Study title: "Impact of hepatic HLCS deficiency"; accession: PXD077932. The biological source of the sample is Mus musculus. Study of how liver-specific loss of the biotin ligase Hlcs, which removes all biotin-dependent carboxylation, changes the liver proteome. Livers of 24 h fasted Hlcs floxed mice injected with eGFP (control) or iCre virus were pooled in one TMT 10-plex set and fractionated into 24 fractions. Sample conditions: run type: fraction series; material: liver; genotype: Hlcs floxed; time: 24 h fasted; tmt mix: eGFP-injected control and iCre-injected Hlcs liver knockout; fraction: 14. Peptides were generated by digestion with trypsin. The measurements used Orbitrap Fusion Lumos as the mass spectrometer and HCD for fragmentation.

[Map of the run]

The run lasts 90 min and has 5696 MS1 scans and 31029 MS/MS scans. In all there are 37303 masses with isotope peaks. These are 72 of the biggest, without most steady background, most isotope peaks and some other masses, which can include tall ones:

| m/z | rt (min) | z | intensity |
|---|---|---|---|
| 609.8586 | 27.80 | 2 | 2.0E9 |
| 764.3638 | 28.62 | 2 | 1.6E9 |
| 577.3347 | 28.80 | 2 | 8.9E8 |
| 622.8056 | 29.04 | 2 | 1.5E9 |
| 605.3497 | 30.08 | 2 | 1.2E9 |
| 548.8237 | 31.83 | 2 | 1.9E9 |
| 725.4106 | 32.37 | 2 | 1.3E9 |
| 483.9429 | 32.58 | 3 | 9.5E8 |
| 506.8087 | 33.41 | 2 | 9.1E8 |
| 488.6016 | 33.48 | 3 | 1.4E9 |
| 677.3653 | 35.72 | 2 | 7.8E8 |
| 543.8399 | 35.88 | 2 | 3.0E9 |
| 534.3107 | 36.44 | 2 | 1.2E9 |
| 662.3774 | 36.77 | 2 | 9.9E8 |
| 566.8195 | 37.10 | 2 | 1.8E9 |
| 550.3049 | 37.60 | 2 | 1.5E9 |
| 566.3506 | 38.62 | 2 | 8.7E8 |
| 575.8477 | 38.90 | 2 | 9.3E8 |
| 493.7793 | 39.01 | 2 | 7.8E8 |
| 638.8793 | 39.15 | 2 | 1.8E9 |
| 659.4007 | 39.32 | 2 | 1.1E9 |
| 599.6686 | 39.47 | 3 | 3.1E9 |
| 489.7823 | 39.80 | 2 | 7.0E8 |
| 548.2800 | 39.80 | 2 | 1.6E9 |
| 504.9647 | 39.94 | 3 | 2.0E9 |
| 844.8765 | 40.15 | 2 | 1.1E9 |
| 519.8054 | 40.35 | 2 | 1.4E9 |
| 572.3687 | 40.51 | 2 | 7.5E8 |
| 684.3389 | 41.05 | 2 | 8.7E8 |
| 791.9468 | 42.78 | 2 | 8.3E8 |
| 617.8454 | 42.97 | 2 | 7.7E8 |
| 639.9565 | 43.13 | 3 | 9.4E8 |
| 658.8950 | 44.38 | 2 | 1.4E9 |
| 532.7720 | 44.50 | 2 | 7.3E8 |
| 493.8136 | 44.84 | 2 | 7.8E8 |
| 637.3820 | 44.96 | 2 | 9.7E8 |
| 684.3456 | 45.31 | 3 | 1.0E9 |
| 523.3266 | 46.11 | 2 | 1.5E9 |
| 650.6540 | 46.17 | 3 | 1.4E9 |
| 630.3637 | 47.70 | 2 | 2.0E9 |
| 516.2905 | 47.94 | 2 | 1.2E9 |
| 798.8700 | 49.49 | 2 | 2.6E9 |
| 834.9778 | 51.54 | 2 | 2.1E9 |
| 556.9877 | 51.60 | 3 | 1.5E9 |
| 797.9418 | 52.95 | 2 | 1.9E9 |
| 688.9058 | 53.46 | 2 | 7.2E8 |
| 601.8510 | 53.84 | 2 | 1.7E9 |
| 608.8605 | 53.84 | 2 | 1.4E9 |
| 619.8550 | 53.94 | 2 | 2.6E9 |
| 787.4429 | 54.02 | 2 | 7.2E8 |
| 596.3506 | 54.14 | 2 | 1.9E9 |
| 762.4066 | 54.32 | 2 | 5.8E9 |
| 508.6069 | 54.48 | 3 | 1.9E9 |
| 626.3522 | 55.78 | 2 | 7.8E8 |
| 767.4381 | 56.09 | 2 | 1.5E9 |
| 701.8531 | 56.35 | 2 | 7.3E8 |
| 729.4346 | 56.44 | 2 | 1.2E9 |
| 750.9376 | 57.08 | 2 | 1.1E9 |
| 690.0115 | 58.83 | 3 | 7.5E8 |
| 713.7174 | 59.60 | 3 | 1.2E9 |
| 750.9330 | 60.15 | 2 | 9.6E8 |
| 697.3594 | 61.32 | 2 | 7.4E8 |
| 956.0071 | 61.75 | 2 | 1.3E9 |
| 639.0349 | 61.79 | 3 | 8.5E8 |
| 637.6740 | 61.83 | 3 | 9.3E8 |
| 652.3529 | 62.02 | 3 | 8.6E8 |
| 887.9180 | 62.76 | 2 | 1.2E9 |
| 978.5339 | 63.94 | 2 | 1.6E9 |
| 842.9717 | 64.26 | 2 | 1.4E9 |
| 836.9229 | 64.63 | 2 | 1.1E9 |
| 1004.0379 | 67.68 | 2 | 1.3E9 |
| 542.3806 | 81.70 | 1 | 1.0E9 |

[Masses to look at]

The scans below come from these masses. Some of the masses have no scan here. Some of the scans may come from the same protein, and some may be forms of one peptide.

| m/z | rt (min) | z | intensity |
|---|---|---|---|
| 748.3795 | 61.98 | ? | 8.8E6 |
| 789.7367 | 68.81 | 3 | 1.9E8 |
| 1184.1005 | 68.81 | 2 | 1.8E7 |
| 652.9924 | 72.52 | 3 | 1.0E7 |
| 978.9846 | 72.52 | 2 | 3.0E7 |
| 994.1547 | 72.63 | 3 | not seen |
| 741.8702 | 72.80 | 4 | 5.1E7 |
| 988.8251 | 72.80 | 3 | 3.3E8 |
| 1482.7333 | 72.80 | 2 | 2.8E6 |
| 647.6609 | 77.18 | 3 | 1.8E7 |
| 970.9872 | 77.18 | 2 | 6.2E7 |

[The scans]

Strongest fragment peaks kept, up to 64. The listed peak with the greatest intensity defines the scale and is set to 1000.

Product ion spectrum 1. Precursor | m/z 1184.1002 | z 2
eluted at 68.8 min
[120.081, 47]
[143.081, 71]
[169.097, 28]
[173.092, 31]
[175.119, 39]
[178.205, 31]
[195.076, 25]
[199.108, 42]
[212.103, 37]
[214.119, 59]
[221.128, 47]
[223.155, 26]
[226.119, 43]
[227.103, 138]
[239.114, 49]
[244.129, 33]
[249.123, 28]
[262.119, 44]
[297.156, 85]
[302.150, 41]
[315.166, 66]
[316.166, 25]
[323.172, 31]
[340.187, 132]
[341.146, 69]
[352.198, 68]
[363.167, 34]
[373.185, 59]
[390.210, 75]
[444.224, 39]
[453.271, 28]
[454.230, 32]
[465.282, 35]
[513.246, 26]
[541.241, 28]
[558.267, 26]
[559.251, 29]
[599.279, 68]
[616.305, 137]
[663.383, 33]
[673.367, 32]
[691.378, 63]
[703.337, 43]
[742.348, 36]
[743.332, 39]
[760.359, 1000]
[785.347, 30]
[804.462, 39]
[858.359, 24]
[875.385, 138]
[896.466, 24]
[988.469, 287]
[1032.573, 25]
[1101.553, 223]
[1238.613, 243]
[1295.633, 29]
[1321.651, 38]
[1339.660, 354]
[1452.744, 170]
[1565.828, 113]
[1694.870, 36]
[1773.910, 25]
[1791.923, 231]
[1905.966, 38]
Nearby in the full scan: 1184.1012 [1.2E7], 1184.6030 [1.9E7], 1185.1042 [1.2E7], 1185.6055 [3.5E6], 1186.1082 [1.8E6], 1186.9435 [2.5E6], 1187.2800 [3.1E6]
Fragment annotation:
| m/z | ion |
|---|---|
| 175.119 | y1 +R |
| 390.210 | y3 +NT |
| 616.305 | y5 +PE |
| 703.337 | y6 +S |
| 760.359 | y7 +G |
| 875.385 | y8 +D |
| 988.469 | y9 +L |
| 1101.553 | y10 +I |
| 1238.613 | y11 +H |
| 1339.660 | y12 +T |
| 1452.744 | y13 +I |
| 1565.828 | y14 +L |
| 1694.870 | y15 +E |
| 1791.923 | y16 +P |
| 896.466 | y16^2+ |
| 1905.966 | y17 +N |
| 143.081 | b2 +AA |
| 214.119 | b3 +A |
| 315.166 | b4 +T |
| 373.185 | y3-17 |
| 599.279 | y5-17 |
| 742.348 | y7-18 |
| 743.332 | y7-17 |
| 858.359 | y8-17 |
| 1321.651 | y12-18 |
| 1773.910 | y16-18 |
| 297.156 | b4-18 |
| 444.224 | b5-18 |
| 558.267 | b6-18 |
| 559.251 | b6-17 |
| 785.347 | b8-17 |
| 173.092 | AT internal |
| 199.108 | PE-28 internal |
| 212.103 | NP internal |
| 221.128 | TF-28 internal |
| 226.119 | AAT-18 internal |
| 227.103 | PE internal |
| 239.114 | TH internal |
| 244.129 | AAT internal |
| 249.123 | TF internal |
| 262.119 | FN internal |
| 340.187 | PEL internal |
| 341.146 | NPE internal |
| 352.198 | ITH internal |
| 363.167 | TFN internal |
| 453.271 | PELI internal |
| 454.230 | NPEL internal |
| 465.282 | LITH internal |
| 691.378 | PELITH internal |
| 120.081 | imm F |
Call: AAATFNPELITHILDGSPENTR
Probability correct: 99%
Source protein: Peroxisomal acyl-coenzyme A oxidase 1 (Acox1, Q9R0H0)

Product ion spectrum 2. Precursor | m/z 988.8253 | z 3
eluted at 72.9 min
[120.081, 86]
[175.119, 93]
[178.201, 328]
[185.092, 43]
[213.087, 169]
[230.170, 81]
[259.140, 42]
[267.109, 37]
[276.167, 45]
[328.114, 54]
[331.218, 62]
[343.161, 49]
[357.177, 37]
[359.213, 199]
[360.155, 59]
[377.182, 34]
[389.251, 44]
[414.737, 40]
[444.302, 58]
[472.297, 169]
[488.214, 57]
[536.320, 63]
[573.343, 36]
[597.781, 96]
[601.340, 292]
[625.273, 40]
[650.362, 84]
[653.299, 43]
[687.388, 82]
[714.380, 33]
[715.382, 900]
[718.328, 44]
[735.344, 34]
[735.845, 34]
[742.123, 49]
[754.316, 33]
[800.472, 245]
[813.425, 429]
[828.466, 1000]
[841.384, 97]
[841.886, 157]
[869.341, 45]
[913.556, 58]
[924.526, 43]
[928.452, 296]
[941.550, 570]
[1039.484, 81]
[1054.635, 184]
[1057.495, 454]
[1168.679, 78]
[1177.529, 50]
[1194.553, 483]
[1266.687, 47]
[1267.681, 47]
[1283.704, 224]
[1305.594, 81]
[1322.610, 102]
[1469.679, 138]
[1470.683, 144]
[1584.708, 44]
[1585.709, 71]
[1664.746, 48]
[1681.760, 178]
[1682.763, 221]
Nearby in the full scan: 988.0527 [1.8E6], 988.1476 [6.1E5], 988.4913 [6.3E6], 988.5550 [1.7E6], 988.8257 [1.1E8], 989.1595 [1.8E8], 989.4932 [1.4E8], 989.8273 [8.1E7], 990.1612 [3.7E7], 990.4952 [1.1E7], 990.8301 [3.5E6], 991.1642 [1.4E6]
Fragment annotation:
| m/z | ion |
|---|---|
| 175.119 | y1 +R |
| 276.167 | y2 +T |
| 389.251 | y3 +L |
| 536.320 | y4 +F |
| 650.362 | y5 +N |
| 813.425 | y6 +Y |
| 928.452 | y7 +D |
| 1057.495 | y8 +E |
| 1194.553 | y9 +H |
| 597.781 | y9^2+ |
| 1322.610 | y10 +Q |
| 1469.679 | y11 +F |
| 735.344 | y11^2+ |
| 1584.708 | y12 +D |
| 1681.760 | y13 +P |
| 841.384 | y13^2+ |
| 359.213 | b1 +[TMT6plex]-E |
| 472.297 | b2 +I |
| 601.340 | b3 +E |
| 715.382 | b4 +N |
| 828.466 | b5 +L |
| 941.550 | b6 +I |
| 1054.635 | b7 +L |
| 1168.679 | b8 +N |
| 1283.704 | b9 +D |
| 259.140 | y2-17 |
| 1039.484 | y8-18 |
| 1177.529 | y9-17 |
| 1305.594 | y10-17 |
| 653.299 | y10-17^2+ |
| 1664.746 | y13-17 |
| 924.526 | b6-17 |
| 1266.687 | b9-17 |
| 331.218 | a1 |
| 444.302 | a2 |
| 573.343 | a3 |
| 687.388 | a4 |
| 800.472 | a5 |
| 913.556 | a6 |
| 185.092 | DP-28 internal |
| 213.087 | DP internal |
| 267.109 | HE internal |
| 328.114 | DPD internal |
| 343.161 | LND internal |
| 357.177 | IEN internal |
| 360.155 | PDF internal |
| 488.214 | PDFQ internal |
| 625.273 | PDFQH internal |
| 754.316 | PDFQHE internal |
| 120.081 | imm F |
| 230.170 | tag ion |
| 735.845 | y11^2+ isotope |
| 841.886 | y13^2+ isotope |
| 1267.681 | b9-17 isotope |
| 1470.683 | y11 isotope |
| 1585.709 | y12 isotope |
| 1682.763 | y13 isotope |
Call: [TMT6plex]-EIENLILNDPDFQHEDYNFLTR
Probability correct: 99%
Source protein: Peroxisomal acyl-coenzyme A oxidase 1 (Acox1, Q9R0H0)

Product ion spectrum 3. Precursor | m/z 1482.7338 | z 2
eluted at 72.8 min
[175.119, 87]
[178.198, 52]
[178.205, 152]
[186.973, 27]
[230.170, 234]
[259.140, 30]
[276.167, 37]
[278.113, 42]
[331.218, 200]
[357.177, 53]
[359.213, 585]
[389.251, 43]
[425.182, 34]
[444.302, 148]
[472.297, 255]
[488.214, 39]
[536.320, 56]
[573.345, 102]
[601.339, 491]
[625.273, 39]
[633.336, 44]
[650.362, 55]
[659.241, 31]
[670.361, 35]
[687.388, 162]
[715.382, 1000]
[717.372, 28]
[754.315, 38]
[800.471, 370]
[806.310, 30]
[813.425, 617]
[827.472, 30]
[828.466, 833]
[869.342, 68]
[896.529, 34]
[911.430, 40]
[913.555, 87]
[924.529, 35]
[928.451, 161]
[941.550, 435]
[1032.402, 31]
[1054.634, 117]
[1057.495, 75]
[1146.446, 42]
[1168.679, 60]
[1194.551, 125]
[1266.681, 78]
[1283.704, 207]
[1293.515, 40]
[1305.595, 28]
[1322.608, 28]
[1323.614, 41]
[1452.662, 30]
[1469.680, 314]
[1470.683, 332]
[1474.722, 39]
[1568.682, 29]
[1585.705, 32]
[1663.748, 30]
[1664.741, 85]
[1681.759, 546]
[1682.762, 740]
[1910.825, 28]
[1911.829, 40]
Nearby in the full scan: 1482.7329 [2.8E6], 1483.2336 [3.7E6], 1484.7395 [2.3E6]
Same neutral mass as scan 2, in a different charge state and at about the same time. Recurring here: scan 2's y5, y6, y7, y8, y9, y10, y11 and y13.
Fragment annotation:
| m/z | ion |
|---|---|
| 175.119 | y1 +R |
| 276.167 | y2 +T |
| 389.251 | y3 +L |
| 536.320 | y4 +F |
| 650.362 | y5 +N |
| 813.425 | y6 +Y |
| 928.451 | y7 +D |
| 1057.495 | y8 +E |
| 1194.551 | y9 +H |
| 1322.608 | y10 +Q |
| 1469.680 | y11 +F |
| 1681.759 | y13 +PD |
| 1910.825 | y15 +ND |
| 359.213 | b1 +[TMT6plex]-E |
| 472.297 | b2 +I |
| 601.339 | b3 +E |
| 715.382 | b4 +N |
| 828.466 | b5 +L |
| 941.550 | b6 +I |
| 1054.634 | b7 +L |
| 1168.679 | b8 +N |
| 1283.704 | b9 +D |
| 259.140 | y2-17 |
| 633.336 | y5-17 |
| 911.430 | y7-17 |
| 1305.595 | y10-17 |
| 1452.662 | y11-17 |
| 1663.748 | y13-18 |
| 1664.741 | y13-17 |
| 924.529 | b6-17 |
| 1266.681 | b9-17 |
| 331.218 | a1 |
| 444.302 | a2 |
| 573.345 | a3 |
| 687.388 | a4 |
| 800.471 | a5 |
| 913.555 | a6 |
| 278.113 | YN internal |
| 357.177 | IEN internal |
| 425.182 | YNF internal |
| 488.214 | PDFQ internal |
| 625.273 | PDFQH internal |
| 754.315 | PDFQHE internal |
| 230.170 | tag ion |
| 1323.614 | y10 isotope |
| 1470.683 | y11 isotope |
| 1682.762 | y13 isotope |
| 1911.829 | y15 isotope |
Call: [TMT6plex]-EIENLILNDPDFQHEDYNFLTR
Probability correct: 99%
Source protein: Peroxisomal acyl-coenzyme A oxidase 1 (Acox1, Q9R0H0)

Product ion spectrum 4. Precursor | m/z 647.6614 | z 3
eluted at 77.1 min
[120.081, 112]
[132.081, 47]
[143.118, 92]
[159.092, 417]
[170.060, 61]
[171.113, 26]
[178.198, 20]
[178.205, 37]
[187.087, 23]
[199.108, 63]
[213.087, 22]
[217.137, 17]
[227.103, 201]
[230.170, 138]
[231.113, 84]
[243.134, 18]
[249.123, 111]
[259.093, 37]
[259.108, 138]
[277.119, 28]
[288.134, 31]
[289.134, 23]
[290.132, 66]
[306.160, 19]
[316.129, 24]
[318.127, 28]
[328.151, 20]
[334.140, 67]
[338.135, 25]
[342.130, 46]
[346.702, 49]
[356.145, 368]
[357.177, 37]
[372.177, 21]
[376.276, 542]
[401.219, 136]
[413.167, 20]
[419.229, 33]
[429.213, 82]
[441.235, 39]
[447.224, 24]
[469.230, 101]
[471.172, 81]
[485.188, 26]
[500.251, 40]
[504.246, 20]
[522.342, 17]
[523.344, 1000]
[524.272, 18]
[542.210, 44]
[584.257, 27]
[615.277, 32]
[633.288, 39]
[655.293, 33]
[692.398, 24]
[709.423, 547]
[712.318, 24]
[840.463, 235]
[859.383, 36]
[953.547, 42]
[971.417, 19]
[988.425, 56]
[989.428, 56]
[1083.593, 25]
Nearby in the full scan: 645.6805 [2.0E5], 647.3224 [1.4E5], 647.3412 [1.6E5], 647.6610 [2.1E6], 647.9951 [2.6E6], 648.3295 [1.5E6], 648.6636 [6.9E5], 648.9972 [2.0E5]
Fragment annotation:
| m/z | ion |
|---|---|
| 376.276 | y1 +K[TMT6plex] |
| 523.344 | y2 +F |
| 709.423 | y3 +W |
| 840.463 | y4 +M |
| 953.547 | y5 +I |
| 277.119 | b2 +EF |
| 334.140 | b3 +G |
| 447.224 | b4 +I |
| 633.288 | b6 +AD |
| 859.383 | b8 +PE |
| 988.425 | b9 +E |
| 692.398 | y3-17 |
| 346.702 | y3-17^2+ |
| 259.108 | b2-18 |
| 316.129 | b3-18 |
| 429.213 | b4-18 |
| 500.251 | b5-18 |
| 615.277 | b6-18 |
| 249.123 | a2 |
| 419.229 | a4 |
| 143.118 | GI-28 internal |
| 171.113 | GI internal |
| 199.108 | PE-28 internal |
| 213.087 | DP internal |
| 227.103 | PE internal |
| 243.134 | EI internal |
| 259.093 | EE internal |
| 290.132 | MW-28 internal |
| 318.127 | MW internal |
| 338.135 | PEE-18 internal |
| 342.130 | DPE internal |
| 356.145 | PEE internal |
| 357.177 | GIAD internal |
| 372.177 | EEI internal |
| 413.167 | ADPE internal |
| 469.230 | PEEI internal |
| 471.172 | DPEE internal |
| 120.081 | imm F |
| 159.092 | imm W |
| 230.170 | tag ion |
| 989.428 | b9 isotope |
Call: EFGIADPEEIMWFK[TMT6plex]
Probability correct: 99%
Source protein: Peroxisomal acyl-coenzyme A oxidase 1 (Acox1, Q9R0H0)

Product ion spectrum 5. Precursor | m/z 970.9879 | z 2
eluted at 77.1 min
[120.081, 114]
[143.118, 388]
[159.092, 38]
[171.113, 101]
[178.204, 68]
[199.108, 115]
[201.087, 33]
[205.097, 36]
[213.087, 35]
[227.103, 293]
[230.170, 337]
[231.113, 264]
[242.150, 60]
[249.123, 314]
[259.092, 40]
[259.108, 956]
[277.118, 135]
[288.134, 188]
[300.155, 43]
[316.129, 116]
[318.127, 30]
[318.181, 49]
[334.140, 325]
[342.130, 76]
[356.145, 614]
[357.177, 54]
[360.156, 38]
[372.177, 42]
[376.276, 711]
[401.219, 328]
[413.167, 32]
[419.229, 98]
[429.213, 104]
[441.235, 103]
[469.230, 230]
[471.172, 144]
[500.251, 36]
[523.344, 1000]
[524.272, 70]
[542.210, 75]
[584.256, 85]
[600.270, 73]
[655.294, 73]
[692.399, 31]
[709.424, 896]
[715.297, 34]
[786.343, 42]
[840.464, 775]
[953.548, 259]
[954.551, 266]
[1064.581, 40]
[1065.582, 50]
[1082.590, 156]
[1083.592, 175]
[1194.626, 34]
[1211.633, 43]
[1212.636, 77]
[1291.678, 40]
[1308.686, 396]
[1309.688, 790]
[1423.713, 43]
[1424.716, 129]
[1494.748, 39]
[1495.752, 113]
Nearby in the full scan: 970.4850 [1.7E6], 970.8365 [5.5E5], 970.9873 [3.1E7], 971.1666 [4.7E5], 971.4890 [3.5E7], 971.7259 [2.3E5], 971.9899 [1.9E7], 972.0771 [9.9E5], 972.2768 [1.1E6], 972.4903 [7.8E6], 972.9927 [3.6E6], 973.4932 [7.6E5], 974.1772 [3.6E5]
Same neutral mass as scan 4, in a different charge state and at about the same time. Shared peaks include that scan's b2, b3, y1, y2, y3, y4 and y5.
Fragment annotation:
| m/z | ion |
|---|---|
| 376.276 | y1 +K[TMT6plex] |
| 523.344 | y2 +F |
| 709.424 | y3 +W |
| 840.464 | y4 +M |
| 953.548 | y5 +I |
| 1082.590 | y6 +E |
| 1211.633 | y7 +E |
| 1308.686 | y8 +P |
| 1423.713 | y9 +D |
| 1494.748 | y10 +A |
| 277.118 | b2 +EF |
| 334.140 | b3 +G |
| 692.399 | y3-17 |
| 1064.581 | y6-18 |
| 259.108 | b2-18 |
| 316.129 | b3-18 |
| 429.213 | b4-18 |
| 500.251 | b5-18 |
| 249.123 | a2 |
| 143.118 | GI-28 internal |
| 171.113 | GI internal |
| 199.108 | PE-28 internal |
| 205.097 | FG internal |
| 213.087 | DP internal |
| 227.103 | PE internal |
| 242.150 | GIA internal |
| 259.092 | EE internal |
| 300.155 | IAD internal |
| 318.127 | MW internal |
| 318.181 | FGI internal |
| 342.130 | DPE internal |
| 356.145 | PEE internal |
| 357.177 | GIAD internal |
| 372.177 | EEI internal |
| 413.167 | ADPE internal |
| 469.230 | PEEI internal |
| 471.172 | DPEE internal |
| 600.270 | PEEIM internal |
| 120.081 | imm F |
| 159.092 | imm W |
| 230.170 | tag ion |
| 954.551 | y5 isotope |
| 1065.582 | y6-18 isotope |
| 1083.592 | y6 isotope |
Call: EFGIADPEEIMWFK[TMT6plex]
Probability correct: 99%
Source protein: Peroxisomal acyl-coenzyme A oxidase 1 (Acox1, Q9R0H0)

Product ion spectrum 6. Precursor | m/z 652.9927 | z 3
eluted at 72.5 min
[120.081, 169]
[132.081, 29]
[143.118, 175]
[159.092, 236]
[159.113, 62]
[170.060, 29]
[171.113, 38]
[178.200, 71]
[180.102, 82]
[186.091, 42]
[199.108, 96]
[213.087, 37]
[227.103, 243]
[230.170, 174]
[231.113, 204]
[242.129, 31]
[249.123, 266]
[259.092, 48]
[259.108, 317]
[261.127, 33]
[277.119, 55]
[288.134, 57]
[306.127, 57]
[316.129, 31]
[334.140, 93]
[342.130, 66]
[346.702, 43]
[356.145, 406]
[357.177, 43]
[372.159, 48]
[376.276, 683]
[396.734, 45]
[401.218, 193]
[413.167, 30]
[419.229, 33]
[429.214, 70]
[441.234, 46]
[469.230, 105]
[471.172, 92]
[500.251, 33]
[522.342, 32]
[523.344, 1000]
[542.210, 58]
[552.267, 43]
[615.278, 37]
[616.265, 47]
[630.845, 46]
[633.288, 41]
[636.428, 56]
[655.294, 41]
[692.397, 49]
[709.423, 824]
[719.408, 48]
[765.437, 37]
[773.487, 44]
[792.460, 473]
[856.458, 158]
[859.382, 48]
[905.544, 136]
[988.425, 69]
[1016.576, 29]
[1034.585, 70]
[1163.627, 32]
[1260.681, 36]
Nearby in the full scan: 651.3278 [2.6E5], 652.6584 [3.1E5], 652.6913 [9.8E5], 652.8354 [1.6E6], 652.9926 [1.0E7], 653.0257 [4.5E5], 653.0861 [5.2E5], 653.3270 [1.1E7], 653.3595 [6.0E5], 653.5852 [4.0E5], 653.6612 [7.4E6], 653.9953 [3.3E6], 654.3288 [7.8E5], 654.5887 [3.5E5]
Relative to scan 4, this peptide measures about 15.99 Da heavier. The peaks in common include that scan's b2, b3, b6, b8, b9, y1, y2 and y3. Shifted by that mass: that scan's y4 to 856.458.
Fragment annotation:
| m/z | ion |
|---|---|
| 376.276 | y1 +K[TMT6plex] |
| 523.344 | y2 +F |
| 709.423 | y3 +W |
| 856.458 | y4 +M[Oxidation] |
| 277.119 | b2 +EF |
| 334.140 | b3 +G |
| 633.288 | b6 +IAD |
| 859.382 | b8 +PE |
| 988.425 | b9 +E |
| 692.397 | y3-17 |
| 346.702 | y3-17^2+ |
| 792.460 | y4-64 |
| 905.544 | y5-64 |
| 1034.585 | y6-64 |
| 1163.627 | y7-64 |
| 1260.681 | y8-64 |
| 259.108 | b2-18 |
| 316.129 | b3-18 |
| 429.214 | b4-18 |
| 500.251 | b5-18 |
| 615.278 | b6-18 |
| 249.123 | a2 |
| 143.118 | GI-28 internal |
| 171.113 | GI internal |
| 199.108 | PE-28 internal |
| 213.087 | DP internal |
| 227.103 | PE internal |
| 259.092 | EE internal |
| 261.127 | IM[Oxidation] internal |
| 342.130 | DPE internal |
| 356.145 | PEE internal |
| 357.177 | GIAD internal |
| 413.167 | ADPE internal |
| 469.230 | PEEI internal |
| 471.172 | DPEE internal |
| 616.265 | PEEIM[Oxidation] internal |
| 120.081 | imm F |
| 159.092 | imm W |
| 230.170 | tag ion |
Call: EFGIADPEEIM[Oxidation]WFK[TMT6plex]
Probability correct: 99%
Source protein: Peroxisomal acyl-coenzyme A oxidase 1 (Acox1, Q9R0H0)

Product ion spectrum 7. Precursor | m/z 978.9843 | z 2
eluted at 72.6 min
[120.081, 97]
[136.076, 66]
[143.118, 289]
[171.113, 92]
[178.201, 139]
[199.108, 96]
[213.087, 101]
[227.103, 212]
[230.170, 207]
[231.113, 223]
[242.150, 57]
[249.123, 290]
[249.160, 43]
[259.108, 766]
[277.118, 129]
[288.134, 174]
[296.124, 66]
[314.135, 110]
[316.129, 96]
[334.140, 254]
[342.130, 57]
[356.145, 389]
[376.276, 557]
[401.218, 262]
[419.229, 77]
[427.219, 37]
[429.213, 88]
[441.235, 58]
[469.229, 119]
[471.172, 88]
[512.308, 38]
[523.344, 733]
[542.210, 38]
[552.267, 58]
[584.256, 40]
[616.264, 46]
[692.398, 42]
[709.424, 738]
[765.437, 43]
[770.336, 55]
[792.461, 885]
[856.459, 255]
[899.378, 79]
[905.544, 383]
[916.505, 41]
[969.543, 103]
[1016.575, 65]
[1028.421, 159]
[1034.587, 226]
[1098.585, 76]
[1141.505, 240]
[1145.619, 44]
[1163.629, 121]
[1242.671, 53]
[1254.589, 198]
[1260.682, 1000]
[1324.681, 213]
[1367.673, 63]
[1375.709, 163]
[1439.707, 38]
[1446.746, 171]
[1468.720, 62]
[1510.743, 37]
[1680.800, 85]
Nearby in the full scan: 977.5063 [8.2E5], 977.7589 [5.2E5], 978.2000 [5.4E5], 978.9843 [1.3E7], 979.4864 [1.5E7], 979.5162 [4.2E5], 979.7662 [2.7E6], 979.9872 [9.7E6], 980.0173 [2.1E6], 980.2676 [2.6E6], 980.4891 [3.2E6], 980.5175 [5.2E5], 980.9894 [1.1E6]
The same neutral mass as scan 6, at another charge and at about the same time. Recurring here: scan 6's b2, b3, y1, y2, y3 and y4.
Fragment annotation:
| m/z | ion |
|---|---|
| 376.276 | y1 +K[TMT6plex] |
| 523.344 | y2 +F |
| 709.424 | y3 +W |
| 856.459 | y4 +M[Oxidation] |
| 969.543 | y5 +I |
| 1098.585 | y6 +E |
| 1324.681 | y8 +PE |
| 1439.707 | y9 +D |
| 1510.743 | y10 +A |
| 277.118 | b2 +EF |
| 334.140 | b3 +G |
| 692.398 | y3-17 |
| 792.461 | y4-64 |
| 905.544 | y5-64 |
| 1034.587 | y6-64 |
| 1163.629 | y7-64 |
| 1260.682 | y8-64 |
| 1375.709 | y9-64 |
| 1446.746 | y10-64 |
| 259.108 | b2-18 |
| 316.129 | b3-18 |
| 429.213 | b4-18 |
| 249.123 | a2 |
| 242.150 | GIA internal |
| 342.130 | DPE internal |
| 356.145 | PEE internal |
| 469.229 | PEEI internal |
| 471.172 | DPEE internal |
| 616.264 | PEEIM[Oxidation] internal |
| 120.081 | imm F |
| 230.170 | tag ion |
Call: EFGIADPEEIM[Oxidation]WFK[TMT6plex]
Probability correct: 99%
Source protein: Peroxisomal acyl-coenzyme A oxidase 1 (Acox1, Q9R0H0)

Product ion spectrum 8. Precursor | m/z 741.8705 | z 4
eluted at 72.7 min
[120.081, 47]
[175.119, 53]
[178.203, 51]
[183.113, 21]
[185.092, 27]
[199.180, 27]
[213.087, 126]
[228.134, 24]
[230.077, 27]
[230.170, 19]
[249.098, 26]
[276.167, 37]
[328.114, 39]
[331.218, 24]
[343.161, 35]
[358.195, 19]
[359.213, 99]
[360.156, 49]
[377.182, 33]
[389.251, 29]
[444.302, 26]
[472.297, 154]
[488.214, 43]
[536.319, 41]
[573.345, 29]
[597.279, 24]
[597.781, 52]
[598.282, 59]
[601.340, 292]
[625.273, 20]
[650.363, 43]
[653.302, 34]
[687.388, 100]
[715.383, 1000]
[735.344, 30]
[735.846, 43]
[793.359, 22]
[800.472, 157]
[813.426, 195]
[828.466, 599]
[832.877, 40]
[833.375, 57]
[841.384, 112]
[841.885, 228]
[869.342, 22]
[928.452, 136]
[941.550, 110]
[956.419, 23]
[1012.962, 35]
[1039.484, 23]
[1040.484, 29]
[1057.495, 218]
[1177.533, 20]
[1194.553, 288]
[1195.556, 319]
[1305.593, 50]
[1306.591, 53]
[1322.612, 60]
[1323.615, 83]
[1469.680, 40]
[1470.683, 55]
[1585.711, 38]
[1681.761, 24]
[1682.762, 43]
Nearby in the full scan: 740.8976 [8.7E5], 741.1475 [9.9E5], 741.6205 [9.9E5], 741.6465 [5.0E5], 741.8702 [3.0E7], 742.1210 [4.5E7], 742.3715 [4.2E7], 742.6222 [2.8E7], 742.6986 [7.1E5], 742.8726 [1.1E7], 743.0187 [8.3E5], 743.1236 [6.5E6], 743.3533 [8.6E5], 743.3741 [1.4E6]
The same neutral mass as scan 3, at another charge and at about the same time. Shared peaks include scan 3's y5, y6, y7, y8, y9, y10, y11 and y13.
Fragment annotation:
| m/z | ion |
|---|---|
| 175.119 | y1 +R |
| 276.167 | y2 +T |
| 389.251 | y3 +L |
| 536.319 | y4 +F |
| 650.363 | y5 +N |
| 813.426 | y6 +Y |
| 928.452 | y7 +D |
| 1057.495 | y8 +E |
| 1194.553 | y9 +H |
| 597.781 | y9^2+ |
| 1322.612 | y10 +Q |
| 1469.680 | y11 +F |
| 735.344 | y11^2+ |
| 1681.761 | y13 +PD |
| 841.384 | y13^2+ |
| 359.213 | b1 +[TMT6plex]-E |
| 472.297 | b2 +I |
| 601.340 | b3 +E |
| 715.383 | b4 +N |
| 828.466 | b5 +L |
| 941.550 | b6 +I |
| 1039.484 | y8-18 |
| 1177.533 | y9-17 |
| 1305.593 | y10-17 |
| 653.302 | y10-17^2+ |
| 832.877 | y13-17^2+ |
| 331.218 | a1 |
| 444.302 | a2 |
| 573.345 | a3 |
| 687.388 | a4 |
| 800.472 | a5 |
| 185.092 | DP-28 internal |
| 213.087 | DP internal |
| 228.134 | NL internal |
| 230.077 | ND internal |
| 328.114 | DPD internal |
| 343.161 | LND internal |
| 360.156 | PDF internal |
| 488.214 | PDFQ internal |
| 625.273 | PDFQH internal |
| 120.081 | imm F |
| 230.170 | tag ion |
| 598.282 | y9^2+ isotope |
| 735.846 | y11^2+ isotope |
| 833.375 | y13-17^2+ isotope |
| 1040.484 | y8-18 isotope |
| 1195.556 | y9 isotope |
| 1306.591 | y10-17 isotope |
| 1323.615 | y10 isotope |
| 1470.683 | y11 isotope |
| 1682.762 | y13 isotope |
Call: [TMT6plex]-EIENLILNDPDFQHEDYNFLTR
Probability correct: 99%
Source protein: Peroxisomal acyl-coenzyme A oxidase 1 (Acox1, Q9R0H0)

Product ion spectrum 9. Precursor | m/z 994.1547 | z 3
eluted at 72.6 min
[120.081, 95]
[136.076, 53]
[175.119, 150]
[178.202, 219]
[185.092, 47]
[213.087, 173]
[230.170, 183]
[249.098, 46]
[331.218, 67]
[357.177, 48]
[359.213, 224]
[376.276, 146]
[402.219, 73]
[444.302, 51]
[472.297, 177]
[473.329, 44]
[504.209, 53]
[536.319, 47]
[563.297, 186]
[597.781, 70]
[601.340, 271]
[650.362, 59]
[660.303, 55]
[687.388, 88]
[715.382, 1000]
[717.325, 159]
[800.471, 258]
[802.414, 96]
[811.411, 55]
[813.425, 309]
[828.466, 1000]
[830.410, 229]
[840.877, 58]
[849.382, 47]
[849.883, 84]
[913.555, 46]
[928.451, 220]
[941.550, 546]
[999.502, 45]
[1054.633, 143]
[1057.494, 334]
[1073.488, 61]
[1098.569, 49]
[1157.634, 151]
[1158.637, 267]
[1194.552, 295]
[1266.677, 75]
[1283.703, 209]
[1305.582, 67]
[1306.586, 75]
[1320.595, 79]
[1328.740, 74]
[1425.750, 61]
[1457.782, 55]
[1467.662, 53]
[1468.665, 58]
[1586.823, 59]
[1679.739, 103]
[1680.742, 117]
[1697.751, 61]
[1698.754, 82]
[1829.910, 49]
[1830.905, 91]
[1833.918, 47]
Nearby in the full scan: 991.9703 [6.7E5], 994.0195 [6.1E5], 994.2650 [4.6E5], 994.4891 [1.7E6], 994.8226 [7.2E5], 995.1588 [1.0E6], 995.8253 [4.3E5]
Fragment annotation: no assignments
Call: unidentified

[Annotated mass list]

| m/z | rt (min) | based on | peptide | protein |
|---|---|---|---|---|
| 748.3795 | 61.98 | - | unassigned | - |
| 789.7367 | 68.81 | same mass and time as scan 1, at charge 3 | AAATFNPELITHILDGSPENTR | Acox1 |
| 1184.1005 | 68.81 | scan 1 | AAATFNPELITHILDGSPENTR | Acox1 |
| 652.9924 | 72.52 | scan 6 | EFGIADPEEIM[Oxidation]WFK[TMT6plex] | Acox1 |
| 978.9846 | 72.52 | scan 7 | EFGIADPEEIM[Oxidation]WFK[TMT6plex] | Acox1 |
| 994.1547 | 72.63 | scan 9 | unassigned | - |
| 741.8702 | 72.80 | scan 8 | [TMT6plex]-EIENLILNDPDFQHEDYNFLTR | Acox1 |
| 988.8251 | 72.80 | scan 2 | [TMT6plex]-EIENLILNDPDFQHEDYNFLTR | Acox1 |
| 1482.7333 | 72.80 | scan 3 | [TMT6plex]-EIENLILNDPDFQHEDYNFLTR | Acox1 |
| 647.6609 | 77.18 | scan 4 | EFGIADPEEIMWFK[TMT6plex] | Acox1 |
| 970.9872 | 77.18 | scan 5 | EFGIADPEEIMWFK[TMT6plex] | Acox1 |

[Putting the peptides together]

- Scans 1, 2, 3, 4, 5, 6, 7 and 8: 3 peptides of Peroxisomal acyl-coenzyme A oxidase 1 (Acox1, Q9R0H0). These scans cover residues 10-31, 35-56 and 76-89 of its 661 residues.